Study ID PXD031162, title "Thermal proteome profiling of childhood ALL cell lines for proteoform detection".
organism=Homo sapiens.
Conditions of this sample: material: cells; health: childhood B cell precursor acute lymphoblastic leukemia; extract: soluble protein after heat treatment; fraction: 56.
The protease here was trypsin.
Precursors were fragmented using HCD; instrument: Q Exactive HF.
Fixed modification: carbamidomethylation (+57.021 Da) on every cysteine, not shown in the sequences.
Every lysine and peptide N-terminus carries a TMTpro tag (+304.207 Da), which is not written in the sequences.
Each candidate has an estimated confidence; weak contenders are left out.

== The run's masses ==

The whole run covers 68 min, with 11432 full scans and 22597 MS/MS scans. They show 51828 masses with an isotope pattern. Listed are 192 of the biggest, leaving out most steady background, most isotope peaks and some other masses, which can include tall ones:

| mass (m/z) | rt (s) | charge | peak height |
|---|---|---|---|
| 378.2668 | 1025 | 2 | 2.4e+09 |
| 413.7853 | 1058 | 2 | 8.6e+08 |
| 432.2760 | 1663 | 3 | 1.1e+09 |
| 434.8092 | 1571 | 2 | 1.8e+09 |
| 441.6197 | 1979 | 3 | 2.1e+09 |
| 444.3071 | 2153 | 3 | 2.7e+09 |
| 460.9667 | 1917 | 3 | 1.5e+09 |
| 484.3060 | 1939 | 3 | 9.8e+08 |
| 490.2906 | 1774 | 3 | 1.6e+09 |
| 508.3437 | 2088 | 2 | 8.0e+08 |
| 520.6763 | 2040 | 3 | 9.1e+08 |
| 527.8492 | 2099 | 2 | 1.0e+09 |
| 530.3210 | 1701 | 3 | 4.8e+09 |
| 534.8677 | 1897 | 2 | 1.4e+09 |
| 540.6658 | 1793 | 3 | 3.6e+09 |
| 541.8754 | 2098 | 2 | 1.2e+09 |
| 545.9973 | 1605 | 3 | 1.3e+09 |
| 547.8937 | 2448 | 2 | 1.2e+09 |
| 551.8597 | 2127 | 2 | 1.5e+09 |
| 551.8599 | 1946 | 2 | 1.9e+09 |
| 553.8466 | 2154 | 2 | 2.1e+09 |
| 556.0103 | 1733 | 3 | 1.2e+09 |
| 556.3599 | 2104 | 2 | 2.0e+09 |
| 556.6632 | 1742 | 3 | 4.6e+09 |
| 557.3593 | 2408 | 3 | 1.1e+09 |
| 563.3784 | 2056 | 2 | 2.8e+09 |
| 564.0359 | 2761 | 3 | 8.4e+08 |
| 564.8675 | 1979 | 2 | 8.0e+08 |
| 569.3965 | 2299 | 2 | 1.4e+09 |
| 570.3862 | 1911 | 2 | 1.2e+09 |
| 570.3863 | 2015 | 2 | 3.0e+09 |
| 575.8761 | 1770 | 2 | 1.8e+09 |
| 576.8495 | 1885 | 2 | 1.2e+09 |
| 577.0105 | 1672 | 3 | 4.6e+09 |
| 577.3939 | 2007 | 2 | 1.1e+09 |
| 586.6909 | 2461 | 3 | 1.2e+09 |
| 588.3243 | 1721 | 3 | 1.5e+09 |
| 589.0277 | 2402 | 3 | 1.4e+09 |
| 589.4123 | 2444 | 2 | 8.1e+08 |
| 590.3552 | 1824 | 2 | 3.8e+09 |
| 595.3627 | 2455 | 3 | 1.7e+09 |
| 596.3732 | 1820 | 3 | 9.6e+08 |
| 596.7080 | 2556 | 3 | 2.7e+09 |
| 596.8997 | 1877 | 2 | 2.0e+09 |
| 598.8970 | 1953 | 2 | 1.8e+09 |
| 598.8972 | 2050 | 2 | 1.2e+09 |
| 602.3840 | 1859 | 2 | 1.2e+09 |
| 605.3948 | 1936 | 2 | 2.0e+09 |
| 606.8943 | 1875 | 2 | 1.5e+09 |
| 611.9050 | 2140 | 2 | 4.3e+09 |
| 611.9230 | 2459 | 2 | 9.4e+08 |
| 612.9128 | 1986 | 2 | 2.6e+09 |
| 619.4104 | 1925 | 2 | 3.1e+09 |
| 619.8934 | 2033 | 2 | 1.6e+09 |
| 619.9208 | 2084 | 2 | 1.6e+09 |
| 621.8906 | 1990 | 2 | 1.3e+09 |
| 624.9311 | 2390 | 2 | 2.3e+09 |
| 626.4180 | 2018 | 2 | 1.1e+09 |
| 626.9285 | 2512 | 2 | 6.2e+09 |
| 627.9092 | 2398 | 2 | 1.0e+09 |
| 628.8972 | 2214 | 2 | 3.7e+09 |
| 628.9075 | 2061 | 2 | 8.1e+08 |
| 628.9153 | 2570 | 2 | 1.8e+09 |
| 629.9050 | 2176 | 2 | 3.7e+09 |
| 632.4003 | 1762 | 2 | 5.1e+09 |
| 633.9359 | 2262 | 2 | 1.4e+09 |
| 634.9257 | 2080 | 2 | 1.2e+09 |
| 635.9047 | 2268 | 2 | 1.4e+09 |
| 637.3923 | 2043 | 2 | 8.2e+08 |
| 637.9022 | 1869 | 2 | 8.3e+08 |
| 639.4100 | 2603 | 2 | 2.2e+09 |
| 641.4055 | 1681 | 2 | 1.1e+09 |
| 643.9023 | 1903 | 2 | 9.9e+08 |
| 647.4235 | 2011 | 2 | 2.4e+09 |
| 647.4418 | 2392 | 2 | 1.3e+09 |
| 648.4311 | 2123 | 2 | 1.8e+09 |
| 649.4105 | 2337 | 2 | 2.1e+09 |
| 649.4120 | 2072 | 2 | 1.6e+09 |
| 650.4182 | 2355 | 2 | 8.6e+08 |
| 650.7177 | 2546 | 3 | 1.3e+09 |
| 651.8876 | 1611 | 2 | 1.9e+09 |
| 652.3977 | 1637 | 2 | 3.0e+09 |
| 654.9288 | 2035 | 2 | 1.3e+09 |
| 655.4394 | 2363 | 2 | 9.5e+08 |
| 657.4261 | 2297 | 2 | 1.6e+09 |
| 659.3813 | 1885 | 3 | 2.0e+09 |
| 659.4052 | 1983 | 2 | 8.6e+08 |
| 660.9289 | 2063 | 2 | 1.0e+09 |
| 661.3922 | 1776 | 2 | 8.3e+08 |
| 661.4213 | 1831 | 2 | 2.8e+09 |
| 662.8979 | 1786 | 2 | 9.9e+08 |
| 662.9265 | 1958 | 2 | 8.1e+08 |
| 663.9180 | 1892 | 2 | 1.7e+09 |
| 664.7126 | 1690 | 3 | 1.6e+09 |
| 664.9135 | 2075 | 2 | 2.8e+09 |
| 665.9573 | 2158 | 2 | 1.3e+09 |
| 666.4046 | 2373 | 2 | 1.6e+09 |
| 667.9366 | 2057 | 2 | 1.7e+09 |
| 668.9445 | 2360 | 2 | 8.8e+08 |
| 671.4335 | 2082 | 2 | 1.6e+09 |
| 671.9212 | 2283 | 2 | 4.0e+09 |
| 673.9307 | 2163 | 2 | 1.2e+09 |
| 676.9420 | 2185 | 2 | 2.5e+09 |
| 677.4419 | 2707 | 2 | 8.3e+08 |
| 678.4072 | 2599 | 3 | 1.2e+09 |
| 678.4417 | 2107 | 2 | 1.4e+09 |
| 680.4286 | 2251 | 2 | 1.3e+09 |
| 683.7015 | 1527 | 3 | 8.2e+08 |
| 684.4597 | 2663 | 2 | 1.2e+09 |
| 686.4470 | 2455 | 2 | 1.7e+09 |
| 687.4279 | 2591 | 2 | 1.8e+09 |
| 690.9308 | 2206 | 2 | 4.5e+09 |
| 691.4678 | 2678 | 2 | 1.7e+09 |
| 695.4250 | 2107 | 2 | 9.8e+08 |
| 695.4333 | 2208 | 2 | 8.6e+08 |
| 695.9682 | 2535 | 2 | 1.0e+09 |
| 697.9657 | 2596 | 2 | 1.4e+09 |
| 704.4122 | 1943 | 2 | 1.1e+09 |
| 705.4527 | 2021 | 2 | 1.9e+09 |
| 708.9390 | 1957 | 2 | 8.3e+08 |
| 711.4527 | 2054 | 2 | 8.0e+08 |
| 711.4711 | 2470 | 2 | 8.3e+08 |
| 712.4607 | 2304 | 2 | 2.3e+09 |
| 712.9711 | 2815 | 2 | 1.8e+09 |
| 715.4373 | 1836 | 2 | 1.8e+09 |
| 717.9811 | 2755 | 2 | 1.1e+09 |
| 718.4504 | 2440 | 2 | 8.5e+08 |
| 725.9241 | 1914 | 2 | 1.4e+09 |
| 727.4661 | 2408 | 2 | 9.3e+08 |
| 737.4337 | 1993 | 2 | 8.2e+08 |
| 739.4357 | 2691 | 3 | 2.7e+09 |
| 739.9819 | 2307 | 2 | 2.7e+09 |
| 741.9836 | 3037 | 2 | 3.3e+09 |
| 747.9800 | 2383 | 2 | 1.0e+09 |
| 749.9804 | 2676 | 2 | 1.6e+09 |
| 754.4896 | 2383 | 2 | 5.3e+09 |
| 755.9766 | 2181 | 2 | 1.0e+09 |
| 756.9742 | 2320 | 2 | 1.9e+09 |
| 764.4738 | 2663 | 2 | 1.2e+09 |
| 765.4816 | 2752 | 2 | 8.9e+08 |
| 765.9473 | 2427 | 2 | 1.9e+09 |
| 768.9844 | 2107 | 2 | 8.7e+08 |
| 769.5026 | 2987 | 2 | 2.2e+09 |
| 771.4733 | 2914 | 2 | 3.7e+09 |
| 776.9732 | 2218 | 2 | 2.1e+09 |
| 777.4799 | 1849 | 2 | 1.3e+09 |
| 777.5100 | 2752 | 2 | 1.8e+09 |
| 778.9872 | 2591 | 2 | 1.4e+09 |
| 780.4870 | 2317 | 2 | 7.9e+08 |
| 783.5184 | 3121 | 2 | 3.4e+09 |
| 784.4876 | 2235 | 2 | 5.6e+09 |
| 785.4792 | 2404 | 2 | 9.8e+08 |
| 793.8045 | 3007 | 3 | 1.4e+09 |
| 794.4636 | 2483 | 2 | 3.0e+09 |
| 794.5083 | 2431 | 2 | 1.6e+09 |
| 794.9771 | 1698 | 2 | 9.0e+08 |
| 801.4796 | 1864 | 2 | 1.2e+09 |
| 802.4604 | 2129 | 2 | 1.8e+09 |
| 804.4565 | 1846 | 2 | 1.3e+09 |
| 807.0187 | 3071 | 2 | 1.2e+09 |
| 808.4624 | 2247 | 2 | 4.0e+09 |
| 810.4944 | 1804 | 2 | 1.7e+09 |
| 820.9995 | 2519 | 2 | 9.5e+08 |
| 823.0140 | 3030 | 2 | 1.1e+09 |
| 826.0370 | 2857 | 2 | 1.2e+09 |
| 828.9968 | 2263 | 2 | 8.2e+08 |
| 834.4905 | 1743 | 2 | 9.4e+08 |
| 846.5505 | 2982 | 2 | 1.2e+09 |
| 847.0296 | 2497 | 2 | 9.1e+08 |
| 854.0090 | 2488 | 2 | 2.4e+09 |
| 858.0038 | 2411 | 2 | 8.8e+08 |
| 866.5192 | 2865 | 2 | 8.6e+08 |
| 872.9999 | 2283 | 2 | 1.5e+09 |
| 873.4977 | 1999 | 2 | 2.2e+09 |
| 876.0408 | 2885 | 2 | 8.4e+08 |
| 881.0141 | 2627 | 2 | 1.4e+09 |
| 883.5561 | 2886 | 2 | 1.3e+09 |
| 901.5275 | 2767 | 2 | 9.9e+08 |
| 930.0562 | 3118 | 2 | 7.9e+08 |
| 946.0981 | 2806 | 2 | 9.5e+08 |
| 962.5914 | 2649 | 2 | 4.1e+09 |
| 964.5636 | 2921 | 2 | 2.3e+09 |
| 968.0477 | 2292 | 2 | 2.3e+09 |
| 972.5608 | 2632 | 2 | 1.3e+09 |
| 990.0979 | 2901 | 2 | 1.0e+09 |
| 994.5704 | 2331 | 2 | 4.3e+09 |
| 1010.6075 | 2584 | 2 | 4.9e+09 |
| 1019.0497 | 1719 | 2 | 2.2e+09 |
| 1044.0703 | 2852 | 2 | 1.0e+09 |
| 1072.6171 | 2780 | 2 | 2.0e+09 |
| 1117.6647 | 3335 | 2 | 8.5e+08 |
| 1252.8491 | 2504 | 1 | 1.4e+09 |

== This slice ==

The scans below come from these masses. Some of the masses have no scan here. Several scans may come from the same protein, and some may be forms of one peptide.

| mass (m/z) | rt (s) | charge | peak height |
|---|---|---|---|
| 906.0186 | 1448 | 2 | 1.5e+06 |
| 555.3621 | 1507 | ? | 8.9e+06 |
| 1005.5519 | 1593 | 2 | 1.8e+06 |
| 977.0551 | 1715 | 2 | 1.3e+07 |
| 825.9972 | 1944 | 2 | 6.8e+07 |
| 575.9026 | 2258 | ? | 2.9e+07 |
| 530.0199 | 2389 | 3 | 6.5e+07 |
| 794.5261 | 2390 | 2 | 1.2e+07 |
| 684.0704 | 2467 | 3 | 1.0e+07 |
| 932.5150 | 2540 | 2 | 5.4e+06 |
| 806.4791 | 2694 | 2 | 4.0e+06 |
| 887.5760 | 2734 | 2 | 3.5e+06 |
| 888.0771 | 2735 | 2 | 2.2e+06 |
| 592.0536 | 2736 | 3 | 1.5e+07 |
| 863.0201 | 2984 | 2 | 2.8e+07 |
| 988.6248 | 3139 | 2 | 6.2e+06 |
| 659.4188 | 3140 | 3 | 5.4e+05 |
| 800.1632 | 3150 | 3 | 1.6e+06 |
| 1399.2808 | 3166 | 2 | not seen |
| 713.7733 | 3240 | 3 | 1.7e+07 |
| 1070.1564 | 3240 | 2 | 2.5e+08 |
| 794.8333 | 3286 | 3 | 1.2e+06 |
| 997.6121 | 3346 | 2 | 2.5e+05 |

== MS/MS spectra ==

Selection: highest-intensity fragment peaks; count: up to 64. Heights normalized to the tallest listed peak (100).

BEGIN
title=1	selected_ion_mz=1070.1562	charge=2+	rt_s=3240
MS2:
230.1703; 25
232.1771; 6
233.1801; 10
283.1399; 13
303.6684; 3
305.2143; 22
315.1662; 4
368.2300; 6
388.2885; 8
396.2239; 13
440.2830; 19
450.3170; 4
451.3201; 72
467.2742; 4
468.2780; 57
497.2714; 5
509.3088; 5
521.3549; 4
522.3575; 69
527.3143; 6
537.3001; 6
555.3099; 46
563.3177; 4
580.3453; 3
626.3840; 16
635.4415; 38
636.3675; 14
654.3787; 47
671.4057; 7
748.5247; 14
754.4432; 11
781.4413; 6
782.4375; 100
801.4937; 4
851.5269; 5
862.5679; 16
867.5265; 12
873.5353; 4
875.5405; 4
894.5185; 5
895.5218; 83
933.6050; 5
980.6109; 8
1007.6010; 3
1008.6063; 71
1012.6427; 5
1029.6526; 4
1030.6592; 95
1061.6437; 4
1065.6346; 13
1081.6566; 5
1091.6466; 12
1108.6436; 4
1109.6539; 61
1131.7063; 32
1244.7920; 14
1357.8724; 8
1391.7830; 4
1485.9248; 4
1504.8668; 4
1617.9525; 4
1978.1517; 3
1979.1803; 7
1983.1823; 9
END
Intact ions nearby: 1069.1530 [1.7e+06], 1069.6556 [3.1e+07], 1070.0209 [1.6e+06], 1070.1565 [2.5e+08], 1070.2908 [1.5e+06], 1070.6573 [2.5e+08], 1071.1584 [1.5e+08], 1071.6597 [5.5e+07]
Matches:
1) YSVQLLTPANLLAK | 99%
Peak annotations: internal PAN 283.1399, cleaved tag 305.2143, internal SVQ 315.1662, internal PANL 396.2239, a1 440.2830, y1 451.3201, b1 468.2780, internal PANLL 509.3088, y2 522.3575, a2 527.3143, b2-H2O 537.3001, b2 555.3099, internal PANLLA 580.3453, a3 626.3840, y3 635.4415, b3-H2O 636.3675, b3 654.3787, y4 748.5247, a4 754.4432, b4 782.4375, y5 862.5679, a5 867.5265, b5 895.5218, y6 933.6050, a6 980.6109, b6 1008.6063, y7 1030.6592, precursor-NH3++ 1061.6437, a7 1081.6566, b7-H2O 1091.6466, b7 1109.6539, y8 1131.7063, y9 1244.7920, y10 1357.8724, b10 1391.7830, y11 1485.9248, b11 1504.8668, b12 1617.9525

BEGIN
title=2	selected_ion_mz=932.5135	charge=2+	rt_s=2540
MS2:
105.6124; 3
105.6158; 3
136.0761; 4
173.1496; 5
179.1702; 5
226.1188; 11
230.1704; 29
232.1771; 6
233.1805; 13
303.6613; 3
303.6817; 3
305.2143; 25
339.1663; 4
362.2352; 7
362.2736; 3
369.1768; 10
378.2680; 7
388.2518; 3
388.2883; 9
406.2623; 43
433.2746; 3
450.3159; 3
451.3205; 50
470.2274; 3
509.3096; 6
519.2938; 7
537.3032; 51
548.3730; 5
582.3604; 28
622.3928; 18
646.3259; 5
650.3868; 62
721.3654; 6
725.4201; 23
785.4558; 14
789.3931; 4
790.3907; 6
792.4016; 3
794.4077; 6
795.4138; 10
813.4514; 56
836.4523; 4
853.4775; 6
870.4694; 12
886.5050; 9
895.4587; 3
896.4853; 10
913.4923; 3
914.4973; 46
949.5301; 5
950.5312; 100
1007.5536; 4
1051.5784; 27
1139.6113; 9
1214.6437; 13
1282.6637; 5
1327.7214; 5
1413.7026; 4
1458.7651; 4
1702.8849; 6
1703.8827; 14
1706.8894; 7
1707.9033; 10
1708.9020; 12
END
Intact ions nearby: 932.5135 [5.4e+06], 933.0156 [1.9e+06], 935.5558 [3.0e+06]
Matches:
1) TMLYTPQE(me)MK | 90%
Peak annotations: imm(Y) 136.0761, internal PQ 226.1188, cleaved tag 305.2143, internal PQE(me) 369.1768, a1 378.2680, b1 406.2623, y1 451.3205, internal TPQE(me) 470.2274, a2 509.3096, b2-H2O 519.2938, b2 537.3032, y2 582.3604, a3 622.3928, b3 650.3868, y3 725.4201, a4 785.4558, b4 813.4514, y4-NH3 836.4523, y4 853.4775, a5 886.5050, b5-H2O 896.4853, b5 914.4973, y5 950.5312, y6 1051.5784, b7 1139.6113, y7 1214.6437, b8 1282.6637, y8 1327.7214, b9 1413.7026, y9 1458.7651

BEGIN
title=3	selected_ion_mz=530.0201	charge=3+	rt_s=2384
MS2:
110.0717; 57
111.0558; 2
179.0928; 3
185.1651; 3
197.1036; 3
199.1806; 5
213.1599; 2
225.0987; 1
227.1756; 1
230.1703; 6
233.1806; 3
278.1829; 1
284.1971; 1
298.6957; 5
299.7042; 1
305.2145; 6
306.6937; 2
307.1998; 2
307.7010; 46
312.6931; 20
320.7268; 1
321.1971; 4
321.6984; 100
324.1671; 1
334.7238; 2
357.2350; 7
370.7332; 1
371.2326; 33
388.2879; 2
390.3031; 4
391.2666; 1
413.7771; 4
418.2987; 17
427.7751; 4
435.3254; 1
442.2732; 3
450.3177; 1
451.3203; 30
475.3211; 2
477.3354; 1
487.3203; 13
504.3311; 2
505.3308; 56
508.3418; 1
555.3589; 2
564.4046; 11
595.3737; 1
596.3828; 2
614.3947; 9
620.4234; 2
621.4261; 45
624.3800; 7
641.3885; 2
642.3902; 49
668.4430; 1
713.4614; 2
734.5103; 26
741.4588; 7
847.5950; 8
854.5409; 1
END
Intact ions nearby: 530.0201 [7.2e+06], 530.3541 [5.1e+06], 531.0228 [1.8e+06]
Matches:
1) ISHVIIGLK | 99%
Peak annotations: imm(H) 110.0717, internal VI-CO 185.1651, internal SH-CO 197.1036, internal II-CO 199.1806, internal VI 213.1599, internal SH 225.0987, internal II 227.1756, internal IIG 284.1971, cleaved tag 305.2145, b3-H2O++ 312.6931, b3++ 321.6984, internal SHV 324.1671, b4++ 371.2326, a1 390.3031, b1 418.2987, b5++ 427.7751, y1 451.3203, a2 477.3354, b2-H2O 487.3203, b2 505.3308, y2 564.4046, a3 614.3947, y3 621.4261, b3-H2O 624.3800, b3 642.3902, a4 713.4614, y4 734.5103, b4 741.4588, y5 847.5950, b5 854.5409

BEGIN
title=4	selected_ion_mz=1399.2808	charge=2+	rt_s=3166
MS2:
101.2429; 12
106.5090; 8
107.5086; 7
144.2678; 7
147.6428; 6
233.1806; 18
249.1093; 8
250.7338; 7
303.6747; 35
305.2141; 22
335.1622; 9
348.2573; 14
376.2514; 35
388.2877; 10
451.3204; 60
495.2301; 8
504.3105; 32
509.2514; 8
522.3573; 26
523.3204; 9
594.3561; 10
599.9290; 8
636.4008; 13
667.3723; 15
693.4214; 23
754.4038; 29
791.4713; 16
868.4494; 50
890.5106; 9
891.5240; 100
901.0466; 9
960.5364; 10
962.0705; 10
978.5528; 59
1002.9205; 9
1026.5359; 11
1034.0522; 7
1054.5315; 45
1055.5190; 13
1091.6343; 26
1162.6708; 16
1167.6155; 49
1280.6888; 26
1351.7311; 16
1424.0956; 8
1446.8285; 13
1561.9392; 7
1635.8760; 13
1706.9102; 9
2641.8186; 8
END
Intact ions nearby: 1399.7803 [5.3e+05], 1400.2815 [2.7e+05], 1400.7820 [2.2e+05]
Matches:
1) AQYSNWLLAGNLALSPTGNAK | 99%
Peak annotations: cleaved tag 305.2141, a1 348.2573, b1 376.2514, y1 451.3204, b2 504.3105, y2 522.3573, y3 636.4008, b3 667.3723, y4 693.4214, b4 754.4038, b5 868.4494, y6 891.5240, y7-H2O 960.5364, y7 978.5528, a6 1026.5359, b6 1054.5315, y8 1091.6343, y9 1162.6708, b7 1167.6155, b8 1280.6888, b9 1351.7311, y12 1446.8285, b12 1635.8760, b13 1706.9102

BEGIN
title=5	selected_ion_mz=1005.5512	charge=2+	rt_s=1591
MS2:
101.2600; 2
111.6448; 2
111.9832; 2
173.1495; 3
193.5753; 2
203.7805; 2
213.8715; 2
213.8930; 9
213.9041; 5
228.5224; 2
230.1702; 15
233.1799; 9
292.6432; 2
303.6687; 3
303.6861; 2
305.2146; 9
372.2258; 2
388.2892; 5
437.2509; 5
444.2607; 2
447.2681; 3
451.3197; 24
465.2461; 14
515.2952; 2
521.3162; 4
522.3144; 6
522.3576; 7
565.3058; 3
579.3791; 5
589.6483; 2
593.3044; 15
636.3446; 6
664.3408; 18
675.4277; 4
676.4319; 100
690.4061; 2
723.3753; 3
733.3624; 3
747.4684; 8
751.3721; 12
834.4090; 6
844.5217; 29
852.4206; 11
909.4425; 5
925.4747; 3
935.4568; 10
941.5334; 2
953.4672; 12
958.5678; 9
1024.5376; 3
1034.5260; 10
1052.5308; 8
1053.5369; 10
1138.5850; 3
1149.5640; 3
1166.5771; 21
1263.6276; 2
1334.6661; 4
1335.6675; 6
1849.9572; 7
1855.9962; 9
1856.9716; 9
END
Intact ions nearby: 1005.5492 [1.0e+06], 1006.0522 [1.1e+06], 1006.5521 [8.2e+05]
Matches:
1) CQASTTVNPAPGAK | 99%
Peak annotations: cleaved tag 305.2146, a1 437.2509, y1 451.3197, b1 465.2461, y2 522.3576, a2 565.3058, y3 579.3791, b2 593.3044, a3 636.3446, b3 664.3408, y4 676.4319, a4 723.3753, b4-H2O 733.3624, y5 747.4684, b4 751.3721, b5-H2O 834.4090, y6 844.5217, b5 852.4206, a6 925.4747, b6-H2O 935.4568, y7-NH3 941.5334, b6 953.4672, y7 958.5678, a7 1024.5376, b7-H2O 1034.5260, b7 1052.5308, b7 iso1 1053.5369, a8 1138.5850, b8 1166.5771, b9 1263.6276, b10 1334.6661, b10 iso1 1335.6675

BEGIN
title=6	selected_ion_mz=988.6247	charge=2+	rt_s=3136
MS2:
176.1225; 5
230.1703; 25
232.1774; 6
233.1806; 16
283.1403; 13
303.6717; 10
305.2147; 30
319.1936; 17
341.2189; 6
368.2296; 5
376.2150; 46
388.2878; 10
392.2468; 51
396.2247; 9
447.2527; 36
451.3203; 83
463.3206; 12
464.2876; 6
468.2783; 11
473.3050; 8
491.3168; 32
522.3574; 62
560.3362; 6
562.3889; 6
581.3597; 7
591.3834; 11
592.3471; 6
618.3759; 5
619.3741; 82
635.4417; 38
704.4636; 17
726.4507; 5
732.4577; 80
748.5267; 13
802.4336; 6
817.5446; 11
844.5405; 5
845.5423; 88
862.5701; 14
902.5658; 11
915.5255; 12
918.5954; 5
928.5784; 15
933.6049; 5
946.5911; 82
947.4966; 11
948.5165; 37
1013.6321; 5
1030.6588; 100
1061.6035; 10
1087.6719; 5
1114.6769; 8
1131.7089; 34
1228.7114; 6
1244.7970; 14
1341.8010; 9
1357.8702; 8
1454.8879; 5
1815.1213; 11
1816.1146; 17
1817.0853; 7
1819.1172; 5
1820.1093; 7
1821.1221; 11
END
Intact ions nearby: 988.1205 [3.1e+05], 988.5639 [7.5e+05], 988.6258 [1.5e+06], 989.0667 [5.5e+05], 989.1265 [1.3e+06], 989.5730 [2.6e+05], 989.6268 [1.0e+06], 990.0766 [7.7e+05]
Relative to scan 1, the neutral mass is about 163.06 Da lighter. Shared peaks include that scan's y3, y4, y5, y6, y7, y8, y9 and y10. Shifted by that mass: scan 1's b2 to 392.2468 (b1 here), b3 to 491.3168 (b2 here), b4 to 619.3741 (b3 here), b5 to 732.4577 (b4 here), b6 to 845.5423 (b5 here).
Matches:
1) SVQLLTPANLLAK | 99%
Peak annotations: internal PAN 283.1403, cleaved tag 305.2147, internal VQL 341.2189, b1 392.2468, internal PANL 396.2247, y1 451.3203, a2 463.3206, b2-H2O 473.3050, b2 491.3168, y2 522.3574, a3 591.3834, b3 619.3741, y3 635.4417, a4 704.4636, b4 732.4577, y4 748.5267, a5 817.5446, b5 845.5423, y5 862.5701, a6 918.5954, b6-H2O 928.5784, y6 933.6049, b6 946.5911, y7-NH3 1013.6321, y7 1030.6588, b8 1114.6769, y8 1131.7089, y9 1244.7970, b10 1341.8010, y10 1357.8702, b11 1454.8879

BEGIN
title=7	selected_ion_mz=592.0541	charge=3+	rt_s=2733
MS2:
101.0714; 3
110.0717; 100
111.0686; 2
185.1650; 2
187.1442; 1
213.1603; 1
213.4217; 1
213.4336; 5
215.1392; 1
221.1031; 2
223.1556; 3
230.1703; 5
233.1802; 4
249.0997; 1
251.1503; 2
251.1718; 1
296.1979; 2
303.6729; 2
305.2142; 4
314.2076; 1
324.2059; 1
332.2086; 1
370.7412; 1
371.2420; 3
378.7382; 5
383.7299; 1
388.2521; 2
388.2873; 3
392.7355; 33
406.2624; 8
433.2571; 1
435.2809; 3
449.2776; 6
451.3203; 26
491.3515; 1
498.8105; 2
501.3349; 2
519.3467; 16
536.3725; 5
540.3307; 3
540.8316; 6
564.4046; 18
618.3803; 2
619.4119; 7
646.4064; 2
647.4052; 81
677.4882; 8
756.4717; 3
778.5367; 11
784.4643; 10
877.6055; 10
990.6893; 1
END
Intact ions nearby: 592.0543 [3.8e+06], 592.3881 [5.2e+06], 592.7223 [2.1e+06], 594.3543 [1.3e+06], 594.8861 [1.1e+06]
Matches:
1) TLQHIVTLLK | 99%
Peak annotations: imm(Q) 101.0714, imm(H) 110.0717, internal IV-CO 185.1650, internal TL-CO 187.1442, internal IV 213.1603, internal TL 215.1392, internal HI-CO 223.1556, internal HI 251.1503, internal IVT-H2O 296.1979, cleaved tag 305.2142, internal IVT 314.2076, b4-H2O++ 383.7299, b4++ 392.7355, b1 406.2624, b5++ 449.2776, y1 451.3203, a2 491.3515, b6++ 498.8105, b2-H2O 501.3349, b2 519.3467, b7-H2O++ 540.3307, y2 564.4046, a3 619.4119, b3 647.4052, y3 677.4882, a4 756.4717, y4 778.5367, b4 784.4643, y5 877.6055, y6 990.6893

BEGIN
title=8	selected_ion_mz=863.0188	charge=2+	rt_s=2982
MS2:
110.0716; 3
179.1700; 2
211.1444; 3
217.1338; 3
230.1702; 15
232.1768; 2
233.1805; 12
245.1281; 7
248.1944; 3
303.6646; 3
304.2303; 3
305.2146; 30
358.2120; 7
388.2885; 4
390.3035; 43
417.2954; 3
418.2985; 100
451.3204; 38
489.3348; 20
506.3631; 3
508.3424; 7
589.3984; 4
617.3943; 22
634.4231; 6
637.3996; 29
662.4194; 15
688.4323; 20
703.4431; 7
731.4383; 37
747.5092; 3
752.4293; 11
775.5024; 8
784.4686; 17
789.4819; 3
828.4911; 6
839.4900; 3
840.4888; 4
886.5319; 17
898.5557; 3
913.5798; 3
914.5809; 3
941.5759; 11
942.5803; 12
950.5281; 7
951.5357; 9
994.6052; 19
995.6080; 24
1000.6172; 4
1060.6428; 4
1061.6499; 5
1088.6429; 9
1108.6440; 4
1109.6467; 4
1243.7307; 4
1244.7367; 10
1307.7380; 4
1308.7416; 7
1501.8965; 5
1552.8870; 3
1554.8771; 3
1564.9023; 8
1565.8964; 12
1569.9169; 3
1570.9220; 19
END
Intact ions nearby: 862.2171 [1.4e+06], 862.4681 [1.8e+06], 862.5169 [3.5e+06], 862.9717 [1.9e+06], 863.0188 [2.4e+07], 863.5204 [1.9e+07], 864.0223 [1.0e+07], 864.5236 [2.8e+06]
Matches:
1) LAQNPLFWK | 99%
Peak annotations: internal PL 211.1444, cleaved tag 305.2146, internal PLF 358.2120, a1 390.3035, b1 418.2985, y1 451.3204, b2 489.3348, a3 589.3984, b3 617.3943, y2 637.3996, a4 703.4431, b4 731.4383, y3 784.4686, b5 828.4911, a6 913.5798, a6 iso1 914.5809, b6 941.5759, b6 iso1 942.5803, y5 994.6052, a7 1060.6428, a7 iso1 1061.6499, b7 1088.6429, y6 1108.6440, y6 iso1 1109.6467, y8 1307.7380

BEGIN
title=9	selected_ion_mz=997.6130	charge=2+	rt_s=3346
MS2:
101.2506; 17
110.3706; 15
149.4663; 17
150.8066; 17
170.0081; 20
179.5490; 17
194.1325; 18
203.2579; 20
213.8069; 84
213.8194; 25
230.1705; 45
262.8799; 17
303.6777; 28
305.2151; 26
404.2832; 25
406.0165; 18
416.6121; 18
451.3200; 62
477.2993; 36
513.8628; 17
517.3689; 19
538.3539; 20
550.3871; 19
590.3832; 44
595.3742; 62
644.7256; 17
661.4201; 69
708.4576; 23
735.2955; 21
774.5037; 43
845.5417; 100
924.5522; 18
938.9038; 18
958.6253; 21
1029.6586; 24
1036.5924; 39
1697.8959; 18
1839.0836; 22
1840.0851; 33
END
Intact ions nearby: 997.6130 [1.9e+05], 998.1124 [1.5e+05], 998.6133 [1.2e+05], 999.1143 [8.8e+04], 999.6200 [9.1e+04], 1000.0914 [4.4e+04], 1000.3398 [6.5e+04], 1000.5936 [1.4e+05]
Matches:
1) TALALAIAQELGSK | 99%
Peak annotations: cleaved tag 305.2151, y1 451.3200, b2 477.2993, y2 538.3539, b3 590.3832, y3 595.3742, b4 661.4201, y4 708.4576, b5 774.5037, b6 845.5417, b7 958.6253, b8 1029.6586, y7 1036.5924

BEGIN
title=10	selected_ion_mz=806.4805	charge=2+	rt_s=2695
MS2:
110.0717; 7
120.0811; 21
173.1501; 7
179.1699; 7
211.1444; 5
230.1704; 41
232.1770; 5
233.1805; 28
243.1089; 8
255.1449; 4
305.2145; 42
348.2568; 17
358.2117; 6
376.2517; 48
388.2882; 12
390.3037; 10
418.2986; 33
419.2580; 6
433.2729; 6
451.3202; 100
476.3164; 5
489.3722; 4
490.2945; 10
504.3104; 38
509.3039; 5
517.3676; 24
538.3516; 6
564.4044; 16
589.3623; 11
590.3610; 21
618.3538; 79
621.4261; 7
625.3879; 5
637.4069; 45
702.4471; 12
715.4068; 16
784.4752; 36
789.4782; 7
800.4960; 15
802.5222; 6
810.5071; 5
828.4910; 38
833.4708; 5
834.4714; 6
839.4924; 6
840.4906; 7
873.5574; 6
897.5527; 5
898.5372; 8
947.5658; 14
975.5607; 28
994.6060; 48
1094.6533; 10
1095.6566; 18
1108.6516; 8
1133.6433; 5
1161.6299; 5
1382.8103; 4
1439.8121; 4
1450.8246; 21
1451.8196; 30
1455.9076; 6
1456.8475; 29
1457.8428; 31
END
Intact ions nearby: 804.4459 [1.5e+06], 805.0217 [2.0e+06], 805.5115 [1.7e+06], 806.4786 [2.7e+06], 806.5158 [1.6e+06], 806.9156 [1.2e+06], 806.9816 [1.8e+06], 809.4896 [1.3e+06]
Compared with scan 8, this peptide measures about 113.08 Da lighter. The peaks in common include that scan's y1, y3, y5 and y6. Shifted by that mass: scan 8's b2 to 376.2517 (b1 here), b3 to 504.3104 (b2 here), b4 to 618.3538 (b3 here), b5 to 715.4068 (b4 here), b6 to 828.4910 (b5 here).
Matches:
1) AQNPLFWK | 99%
Peak annotations: imm(F) 120.0811, internal PL 211.1444, internal QN 243.1089, cleaved tag 305.2145, a1 348.2568, internal PLF 358.2117, b1 376.2517, y1 451.3202, a2 476.3164, b2 504.3104, a3 590.3610, b3 618.3538, b4 715.4068, y3 784.4752, a5 800.4960, b5 828.4910, y4 897.5527, a6 947.5658, b6 975.5607, y5 994.6060, y6 1108.6516, a7 1133.6433, b7 1161.6299

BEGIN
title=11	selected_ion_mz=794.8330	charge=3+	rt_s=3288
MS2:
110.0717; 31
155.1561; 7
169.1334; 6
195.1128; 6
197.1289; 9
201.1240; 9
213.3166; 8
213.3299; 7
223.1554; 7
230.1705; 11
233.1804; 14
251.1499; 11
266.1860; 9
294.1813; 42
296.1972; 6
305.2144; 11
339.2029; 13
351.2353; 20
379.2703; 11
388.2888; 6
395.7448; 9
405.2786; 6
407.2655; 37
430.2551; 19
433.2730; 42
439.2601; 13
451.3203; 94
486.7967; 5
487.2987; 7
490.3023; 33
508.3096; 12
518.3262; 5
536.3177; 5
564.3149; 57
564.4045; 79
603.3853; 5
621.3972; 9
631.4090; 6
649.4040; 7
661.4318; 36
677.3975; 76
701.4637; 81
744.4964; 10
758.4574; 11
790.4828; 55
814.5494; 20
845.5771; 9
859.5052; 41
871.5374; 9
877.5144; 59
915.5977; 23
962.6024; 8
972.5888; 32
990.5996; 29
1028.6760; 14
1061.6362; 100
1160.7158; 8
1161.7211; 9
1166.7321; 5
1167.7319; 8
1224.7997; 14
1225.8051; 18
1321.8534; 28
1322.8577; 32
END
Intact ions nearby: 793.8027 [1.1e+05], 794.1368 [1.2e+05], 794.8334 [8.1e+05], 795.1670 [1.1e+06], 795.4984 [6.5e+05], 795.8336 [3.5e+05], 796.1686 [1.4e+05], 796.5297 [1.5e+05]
Matches:
1) QMLISLAPPVLTLHLK | 99%
Peak annotations: imm(H) 110.0717, internal PV-CO 169.1334, internal PP 195.1128, internal PV 197.1289, internal IS 201.1240, internal LH-CO 223.1554, internal LH 251.1499, internal PPV 294.1813, cleaved tag 305.2144, y3++ 351.2353, a1 405.2786, internal PPVL 407.2655, b1 433.2730, y1 451.3203, internal PPVLT 508.3096, a2 536.3177, b2 564.3149, y2 564.4045, internal PPVLTL 621.3972, a3 649.4040, y9++ 661.4318, b3 677.3975, y3 701.4637, b4 790.4828, y4 814.5494, b5-H2O 859.5052, b5 877.5144, y5 915.5977, a6 962.6024, b6-H2O 972.5888, b6 990.5996, y6 1028.6760, b7 1061.6362, y8 1224.7997, y8 iso1 1225.8051, y9 1321.8534, y9 iso1 1322.8577

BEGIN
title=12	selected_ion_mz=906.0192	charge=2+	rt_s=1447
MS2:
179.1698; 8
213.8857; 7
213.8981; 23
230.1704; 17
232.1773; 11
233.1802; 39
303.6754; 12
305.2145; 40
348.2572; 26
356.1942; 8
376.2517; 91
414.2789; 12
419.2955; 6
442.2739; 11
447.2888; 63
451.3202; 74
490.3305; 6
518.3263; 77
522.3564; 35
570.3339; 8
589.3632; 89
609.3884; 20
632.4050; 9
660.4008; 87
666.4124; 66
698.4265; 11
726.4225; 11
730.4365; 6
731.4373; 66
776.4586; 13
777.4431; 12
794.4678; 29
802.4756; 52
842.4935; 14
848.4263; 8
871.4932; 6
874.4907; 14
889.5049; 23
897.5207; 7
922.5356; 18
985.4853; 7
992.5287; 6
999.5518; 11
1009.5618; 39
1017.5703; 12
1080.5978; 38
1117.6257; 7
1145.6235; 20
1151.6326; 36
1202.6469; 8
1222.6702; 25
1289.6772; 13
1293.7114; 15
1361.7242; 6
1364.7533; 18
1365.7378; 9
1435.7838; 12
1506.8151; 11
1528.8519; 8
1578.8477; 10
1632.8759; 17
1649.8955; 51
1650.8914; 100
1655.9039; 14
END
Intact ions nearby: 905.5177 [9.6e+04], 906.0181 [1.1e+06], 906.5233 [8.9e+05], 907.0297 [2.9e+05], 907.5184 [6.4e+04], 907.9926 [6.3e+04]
Matches:
1) AAAAAAASQQGSAK | 99%
Peak annotations: cleaved tag 305.2145, a1 348.2572, b1 376.2517, a2 419.2955, b2 447.2888, y1 451.3202, a3 490.3305, b3 518.3263, y2 522.3564, b4 589.3632, y3 609.3884, a5 632.4050, b5 660.4008, y4 666.4124, b6 731.4373, y5-H2O 776.4586, y5-NH3 777.4431, y5 794.4678, b7 802.4756, b8-H2O 871.4932, b8 889.5049, y6 922.5356, y7-NH3 992.5287, b9-H2O 999.5518, y7 1009.5618, b9 1017.5703, y8 1080.5978, a10 1117.6257, b10 1145.6235, y9 1151.6326, b11 1202.6469, y10 1222.6702, b12 1289.6772, y11 1293.7114, y12 1364.7533, y13 1435.7838

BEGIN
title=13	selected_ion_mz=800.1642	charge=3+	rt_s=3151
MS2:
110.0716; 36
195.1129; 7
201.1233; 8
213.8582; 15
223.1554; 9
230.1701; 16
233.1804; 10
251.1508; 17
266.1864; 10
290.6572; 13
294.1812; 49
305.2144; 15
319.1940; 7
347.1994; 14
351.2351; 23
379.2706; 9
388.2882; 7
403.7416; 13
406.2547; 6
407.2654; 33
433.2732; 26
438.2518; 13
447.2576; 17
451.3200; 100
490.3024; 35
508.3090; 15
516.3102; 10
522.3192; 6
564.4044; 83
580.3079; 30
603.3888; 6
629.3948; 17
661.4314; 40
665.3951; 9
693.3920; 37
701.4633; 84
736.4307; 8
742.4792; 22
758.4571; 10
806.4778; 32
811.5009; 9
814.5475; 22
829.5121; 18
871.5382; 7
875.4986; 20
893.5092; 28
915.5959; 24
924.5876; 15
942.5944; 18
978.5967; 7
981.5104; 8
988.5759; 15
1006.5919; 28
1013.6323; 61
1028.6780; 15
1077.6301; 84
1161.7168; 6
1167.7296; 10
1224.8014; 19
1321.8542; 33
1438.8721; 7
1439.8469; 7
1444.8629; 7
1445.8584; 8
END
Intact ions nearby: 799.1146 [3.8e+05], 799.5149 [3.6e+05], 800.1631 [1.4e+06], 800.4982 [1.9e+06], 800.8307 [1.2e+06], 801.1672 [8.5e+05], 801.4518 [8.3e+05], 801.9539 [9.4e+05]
Relative to scan 11, this peptide measures about 15.99 Da heavier. The peaks in common include scan 11's y3, y3++, y4, y5, y6, y8, y9 and y9++. Moved by the same mass: that scan's b2 to 580.3079, b3 to 693.3920, b4 to 806.4778, b5 to 893.5092, b6 to 1006.5919.
Matches:
1) QM(ox)LISLAPPVLTLHLK | 99%
Peak annotations: imm(H) 110.0716, internal PP 195.1129, internal IS 201.1233, internal LH-CO 223.1554, internal LH 251.1508, internal PPV 294.1812, cleaved tag 305.2144, y3++ 351.2351, internal PPVL 407.2654, b1 433.2732, y1 451.3200, b2-CH4SO 516.3102, y2 564.4044, b2 580.3079, b3-CH4SO 629.3948, y9++ 661.4314, a3 665.3951, b3 693.3920, y3 701.4633, b4-CH4SO 742.4792, b4 806.4778, y4 814.5475, b5-CH4SO 829.5121, b5-H2O 875.4986, b5 893.5092, y5 915.5959, b6-CH4SO 942.5944, a6 978.5967, b6-H2O 988.5759, b6 1006.5919, b7-CH4SO 1013.6323, y6 1028.6780, b7 1077.6301, y8 1224.8014, y9 1321.8542

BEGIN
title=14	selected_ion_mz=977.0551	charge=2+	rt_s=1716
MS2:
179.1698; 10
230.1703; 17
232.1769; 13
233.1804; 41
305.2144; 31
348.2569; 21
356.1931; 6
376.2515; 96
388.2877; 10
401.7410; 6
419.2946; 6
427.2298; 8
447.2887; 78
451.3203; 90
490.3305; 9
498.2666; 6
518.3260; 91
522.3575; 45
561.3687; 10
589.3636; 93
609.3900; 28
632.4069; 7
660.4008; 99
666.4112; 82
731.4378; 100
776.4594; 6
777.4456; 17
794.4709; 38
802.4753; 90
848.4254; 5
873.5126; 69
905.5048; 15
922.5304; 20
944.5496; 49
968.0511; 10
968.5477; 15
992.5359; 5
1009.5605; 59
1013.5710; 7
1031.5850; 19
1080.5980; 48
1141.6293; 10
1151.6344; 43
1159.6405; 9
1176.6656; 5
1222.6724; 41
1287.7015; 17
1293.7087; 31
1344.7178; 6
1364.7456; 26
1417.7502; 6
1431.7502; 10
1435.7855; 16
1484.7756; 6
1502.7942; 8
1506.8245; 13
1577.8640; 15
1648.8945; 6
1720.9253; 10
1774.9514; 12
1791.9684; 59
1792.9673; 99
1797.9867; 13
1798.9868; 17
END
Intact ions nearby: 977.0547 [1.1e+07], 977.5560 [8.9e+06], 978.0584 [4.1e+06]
Compared with scan 12, the neutral mass is about 142.07 Da heavier. Recurring here: scan 12's y6, y7, y8, y9, y10, y11, y12 and y13. Shifted by that mass: that scan's b8 to 1031.5850 (b10 here), b9 to 1159.6405 (b11 here), b10 to 1287.7015 (b12 here), b11 to 1344.7178 (b13 here), b12 to 1431.7502 (b14 here).
Matches:
1) AAAAAAAAASQQGSAK | 99%
Peak annotations: cleaved tag 305.2144, a1 348.2569, b1 376.2515, a2 419.2946, b2 447.2887, y1 451.3203, a3 490.3305, b3 518.3260, y2 522.3575, a4 561.3687, b4 589.3636, y3 609.3900, a5 632.4069, b5 660.4008, y4 666.4112, b6 731.4378, y5-H2O 776.4594, y5-NH3 777.4456, y5 794.4709, b7 802.4753, b8 873.5126, y6-NH3 905.5048, y6 922.5304, b9 944.5496, precursor-H2O++ 968.0511, precursor-NH3++ 968.5477, y7-NH3 992.5359, y7 1009.5605, b10-H2O 1013.5710, b10 1031.5850, y8 1080.5980, b11-H2O 1141.6293, y9 1151.6344, b11 1159.6405, y10 1222.6724, b12 1287.7015, y11 1293.7087, b13 1344.7178, y12 1364.7456, b14 1431.7502, y13 1435.7855, b15-H2O 1484.7756, b15 1502.7942, y14 1506.8245, y15 1577.8640

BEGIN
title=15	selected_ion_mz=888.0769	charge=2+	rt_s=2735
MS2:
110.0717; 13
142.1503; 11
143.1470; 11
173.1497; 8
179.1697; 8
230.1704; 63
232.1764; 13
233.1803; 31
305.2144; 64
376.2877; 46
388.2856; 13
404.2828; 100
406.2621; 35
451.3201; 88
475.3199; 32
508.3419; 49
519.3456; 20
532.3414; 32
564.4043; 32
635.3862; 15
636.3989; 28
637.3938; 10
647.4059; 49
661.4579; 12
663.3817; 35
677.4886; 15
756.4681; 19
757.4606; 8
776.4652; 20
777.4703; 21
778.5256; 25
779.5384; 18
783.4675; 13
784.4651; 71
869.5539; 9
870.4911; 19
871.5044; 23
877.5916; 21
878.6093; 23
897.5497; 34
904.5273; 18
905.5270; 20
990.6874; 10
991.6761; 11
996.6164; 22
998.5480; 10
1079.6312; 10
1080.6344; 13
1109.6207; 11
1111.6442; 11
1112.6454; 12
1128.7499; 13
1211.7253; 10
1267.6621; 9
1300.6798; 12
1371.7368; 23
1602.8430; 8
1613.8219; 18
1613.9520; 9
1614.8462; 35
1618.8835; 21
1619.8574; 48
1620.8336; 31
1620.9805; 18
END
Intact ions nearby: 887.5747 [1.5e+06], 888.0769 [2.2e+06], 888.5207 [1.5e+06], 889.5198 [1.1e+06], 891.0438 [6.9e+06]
Matches:
1) TLQHIVTLLK selected as M+1 | 99%
Peak annotations: imm(H) 110.0717, cleaved tag 305.2144, b1 406.2621, y1 451.3201, b2 519.3456, y2 564.4043, b3 647.4059, y3 677.4886, a4 756.4681, b4 784.4651, a5 869.5539, b5 897.5497, y6 990.6874, b6 996.6164, b7-NH3 1080.6344

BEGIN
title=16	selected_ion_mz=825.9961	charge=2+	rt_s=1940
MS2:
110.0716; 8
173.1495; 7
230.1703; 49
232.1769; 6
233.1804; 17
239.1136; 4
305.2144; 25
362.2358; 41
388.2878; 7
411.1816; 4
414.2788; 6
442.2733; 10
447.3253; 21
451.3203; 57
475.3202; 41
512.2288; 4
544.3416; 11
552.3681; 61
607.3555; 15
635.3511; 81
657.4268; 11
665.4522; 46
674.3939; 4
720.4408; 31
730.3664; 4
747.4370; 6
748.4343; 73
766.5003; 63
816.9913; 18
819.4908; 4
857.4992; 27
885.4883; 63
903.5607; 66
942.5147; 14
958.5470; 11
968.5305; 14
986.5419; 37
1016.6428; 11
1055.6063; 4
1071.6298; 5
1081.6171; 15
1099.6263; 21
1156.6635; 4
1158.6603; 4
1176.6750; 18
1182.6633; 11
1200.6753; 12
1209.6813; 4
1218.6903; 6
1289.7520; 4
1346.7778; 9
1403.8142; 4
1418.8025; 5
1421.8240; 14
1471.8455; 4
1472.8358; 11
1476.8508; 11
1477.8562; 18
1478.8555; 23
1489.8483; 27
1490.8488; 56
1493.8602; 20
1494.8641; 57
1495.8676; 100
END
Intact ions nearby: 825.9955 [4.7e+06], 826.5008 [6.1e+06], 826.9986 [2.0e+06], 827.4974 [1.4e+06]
Matches:
1) GICIHTLTK | 99%
Peak annotations: imm(H) 110.0716, internal HT 239.1136, cleaved tag 305.2144, b1 362.2358, internal CIH 411.1816, a2 447.3253, y1 451.3203, b2 475.3202, internal CIHT 512.2288, y2 552.3681, a3 607.3555, b3 635.3511, y3 665.4522, a4 720.4408, b4 748.4343, y4 766.5003, precursor-H2O++ 816.9913, a5 857.4992, b5 885.4883, y5 903.5607, a6 958.5470, b6-H2O 968.5305, b6 986.5419, y6 1016.6428, a7 1071.6298, b7-H2O 1081.6171, b7 1099.6263, y7-H2O 1158.6603, y7 1176.6750, b8-H2O 1182.6633, b8 1200.6753, y8 1289.7520

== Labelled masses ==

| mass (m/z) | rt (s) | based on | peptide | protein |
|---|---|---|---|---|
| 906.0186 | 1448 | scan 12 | AAAAAAASQQGSAK | TBL1XR1 |
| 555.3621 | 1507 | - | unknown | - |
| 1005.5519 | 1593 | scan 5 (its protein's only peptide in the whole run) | CQASTTVNPAPGAK | EIF2D (rests on one peptide) |
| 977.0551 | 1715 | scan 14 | AAAAAAAAASQQGSAK | TBL1XR1 |
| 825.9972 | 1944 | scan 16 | GICIHTLTK | TBL1XR1 |
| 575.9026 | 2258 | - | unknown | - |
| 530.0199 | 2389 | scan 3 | ISHVIIGLK | RUVBL1 |
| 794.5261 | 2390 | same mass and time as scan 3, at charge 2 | ISHVIIGLK | RUVBL1 |
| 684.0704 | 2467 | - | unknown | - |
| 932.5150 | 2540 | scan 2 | TMLYTPQE(me)MK | RUVBL1 |
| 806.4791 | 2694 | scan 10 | AQNPLFWK | HIKESHI |
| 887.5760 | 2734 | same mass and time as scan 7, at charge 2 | TLQHIVTLLK | COG7 |
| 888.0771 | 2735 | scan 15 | TLQHIVTLLK selected as M+1 | COG7 |
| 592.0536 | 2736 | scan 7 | TLQHIVTLLK | COG7 |
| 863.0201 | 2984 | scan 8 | LAQNPLFWK | HIKESHI |
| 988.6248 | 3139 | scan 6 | SVQLLTPANLLAK | RUVBL1 |
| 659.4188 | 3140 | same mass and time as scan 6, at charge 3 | SVQLLTPANLLAK | RUVBL1 |
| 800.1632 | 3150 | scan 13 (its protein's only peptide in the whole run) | QM(ox)LISLAPPVLTLHLK | USP16 (rests on one peptide) |
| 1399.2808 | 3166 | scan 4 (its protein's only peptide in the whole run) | AQYSNWLLAGNLALSPTGNAK | POGK (rests on one peptide) |
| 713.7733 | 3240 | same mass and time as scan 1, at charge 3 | YSVQLLTPANLLAK | RUVBL1 |
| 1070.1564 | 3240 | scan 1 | YSVQLLTPANLLAK | RUVBL1 |
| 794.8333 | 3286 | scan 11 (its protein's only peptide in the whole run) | QMLISLAPPVLTLHLK | USP16 (rests on one peptide) |
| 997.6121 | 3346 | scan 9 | TALALAIAQELGSK | RUVBL1 |

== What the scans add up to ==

- Scans 1, 2, 3, 6 and 9: 5 peptides of RuvB-like 1 (RUVBL1, Q9Y265). These scans cover residues 77-90, 154-162, 363-372 and 405-418 of its 456 residues.
- Scans 8 and 10: 2 peptides of Protein Hikeshi (HIKESHI, Q53FT3). These scans cover residues 188-196 of its 197 residues.
- Scans 12, 14 and 16: 3 peptides of F-box-like/WD repeat-containing protein TBL1XR1 (TBL1XR1, Q9BZK7). These scans cover residues 110-125 and 432-440 of its 514 residues.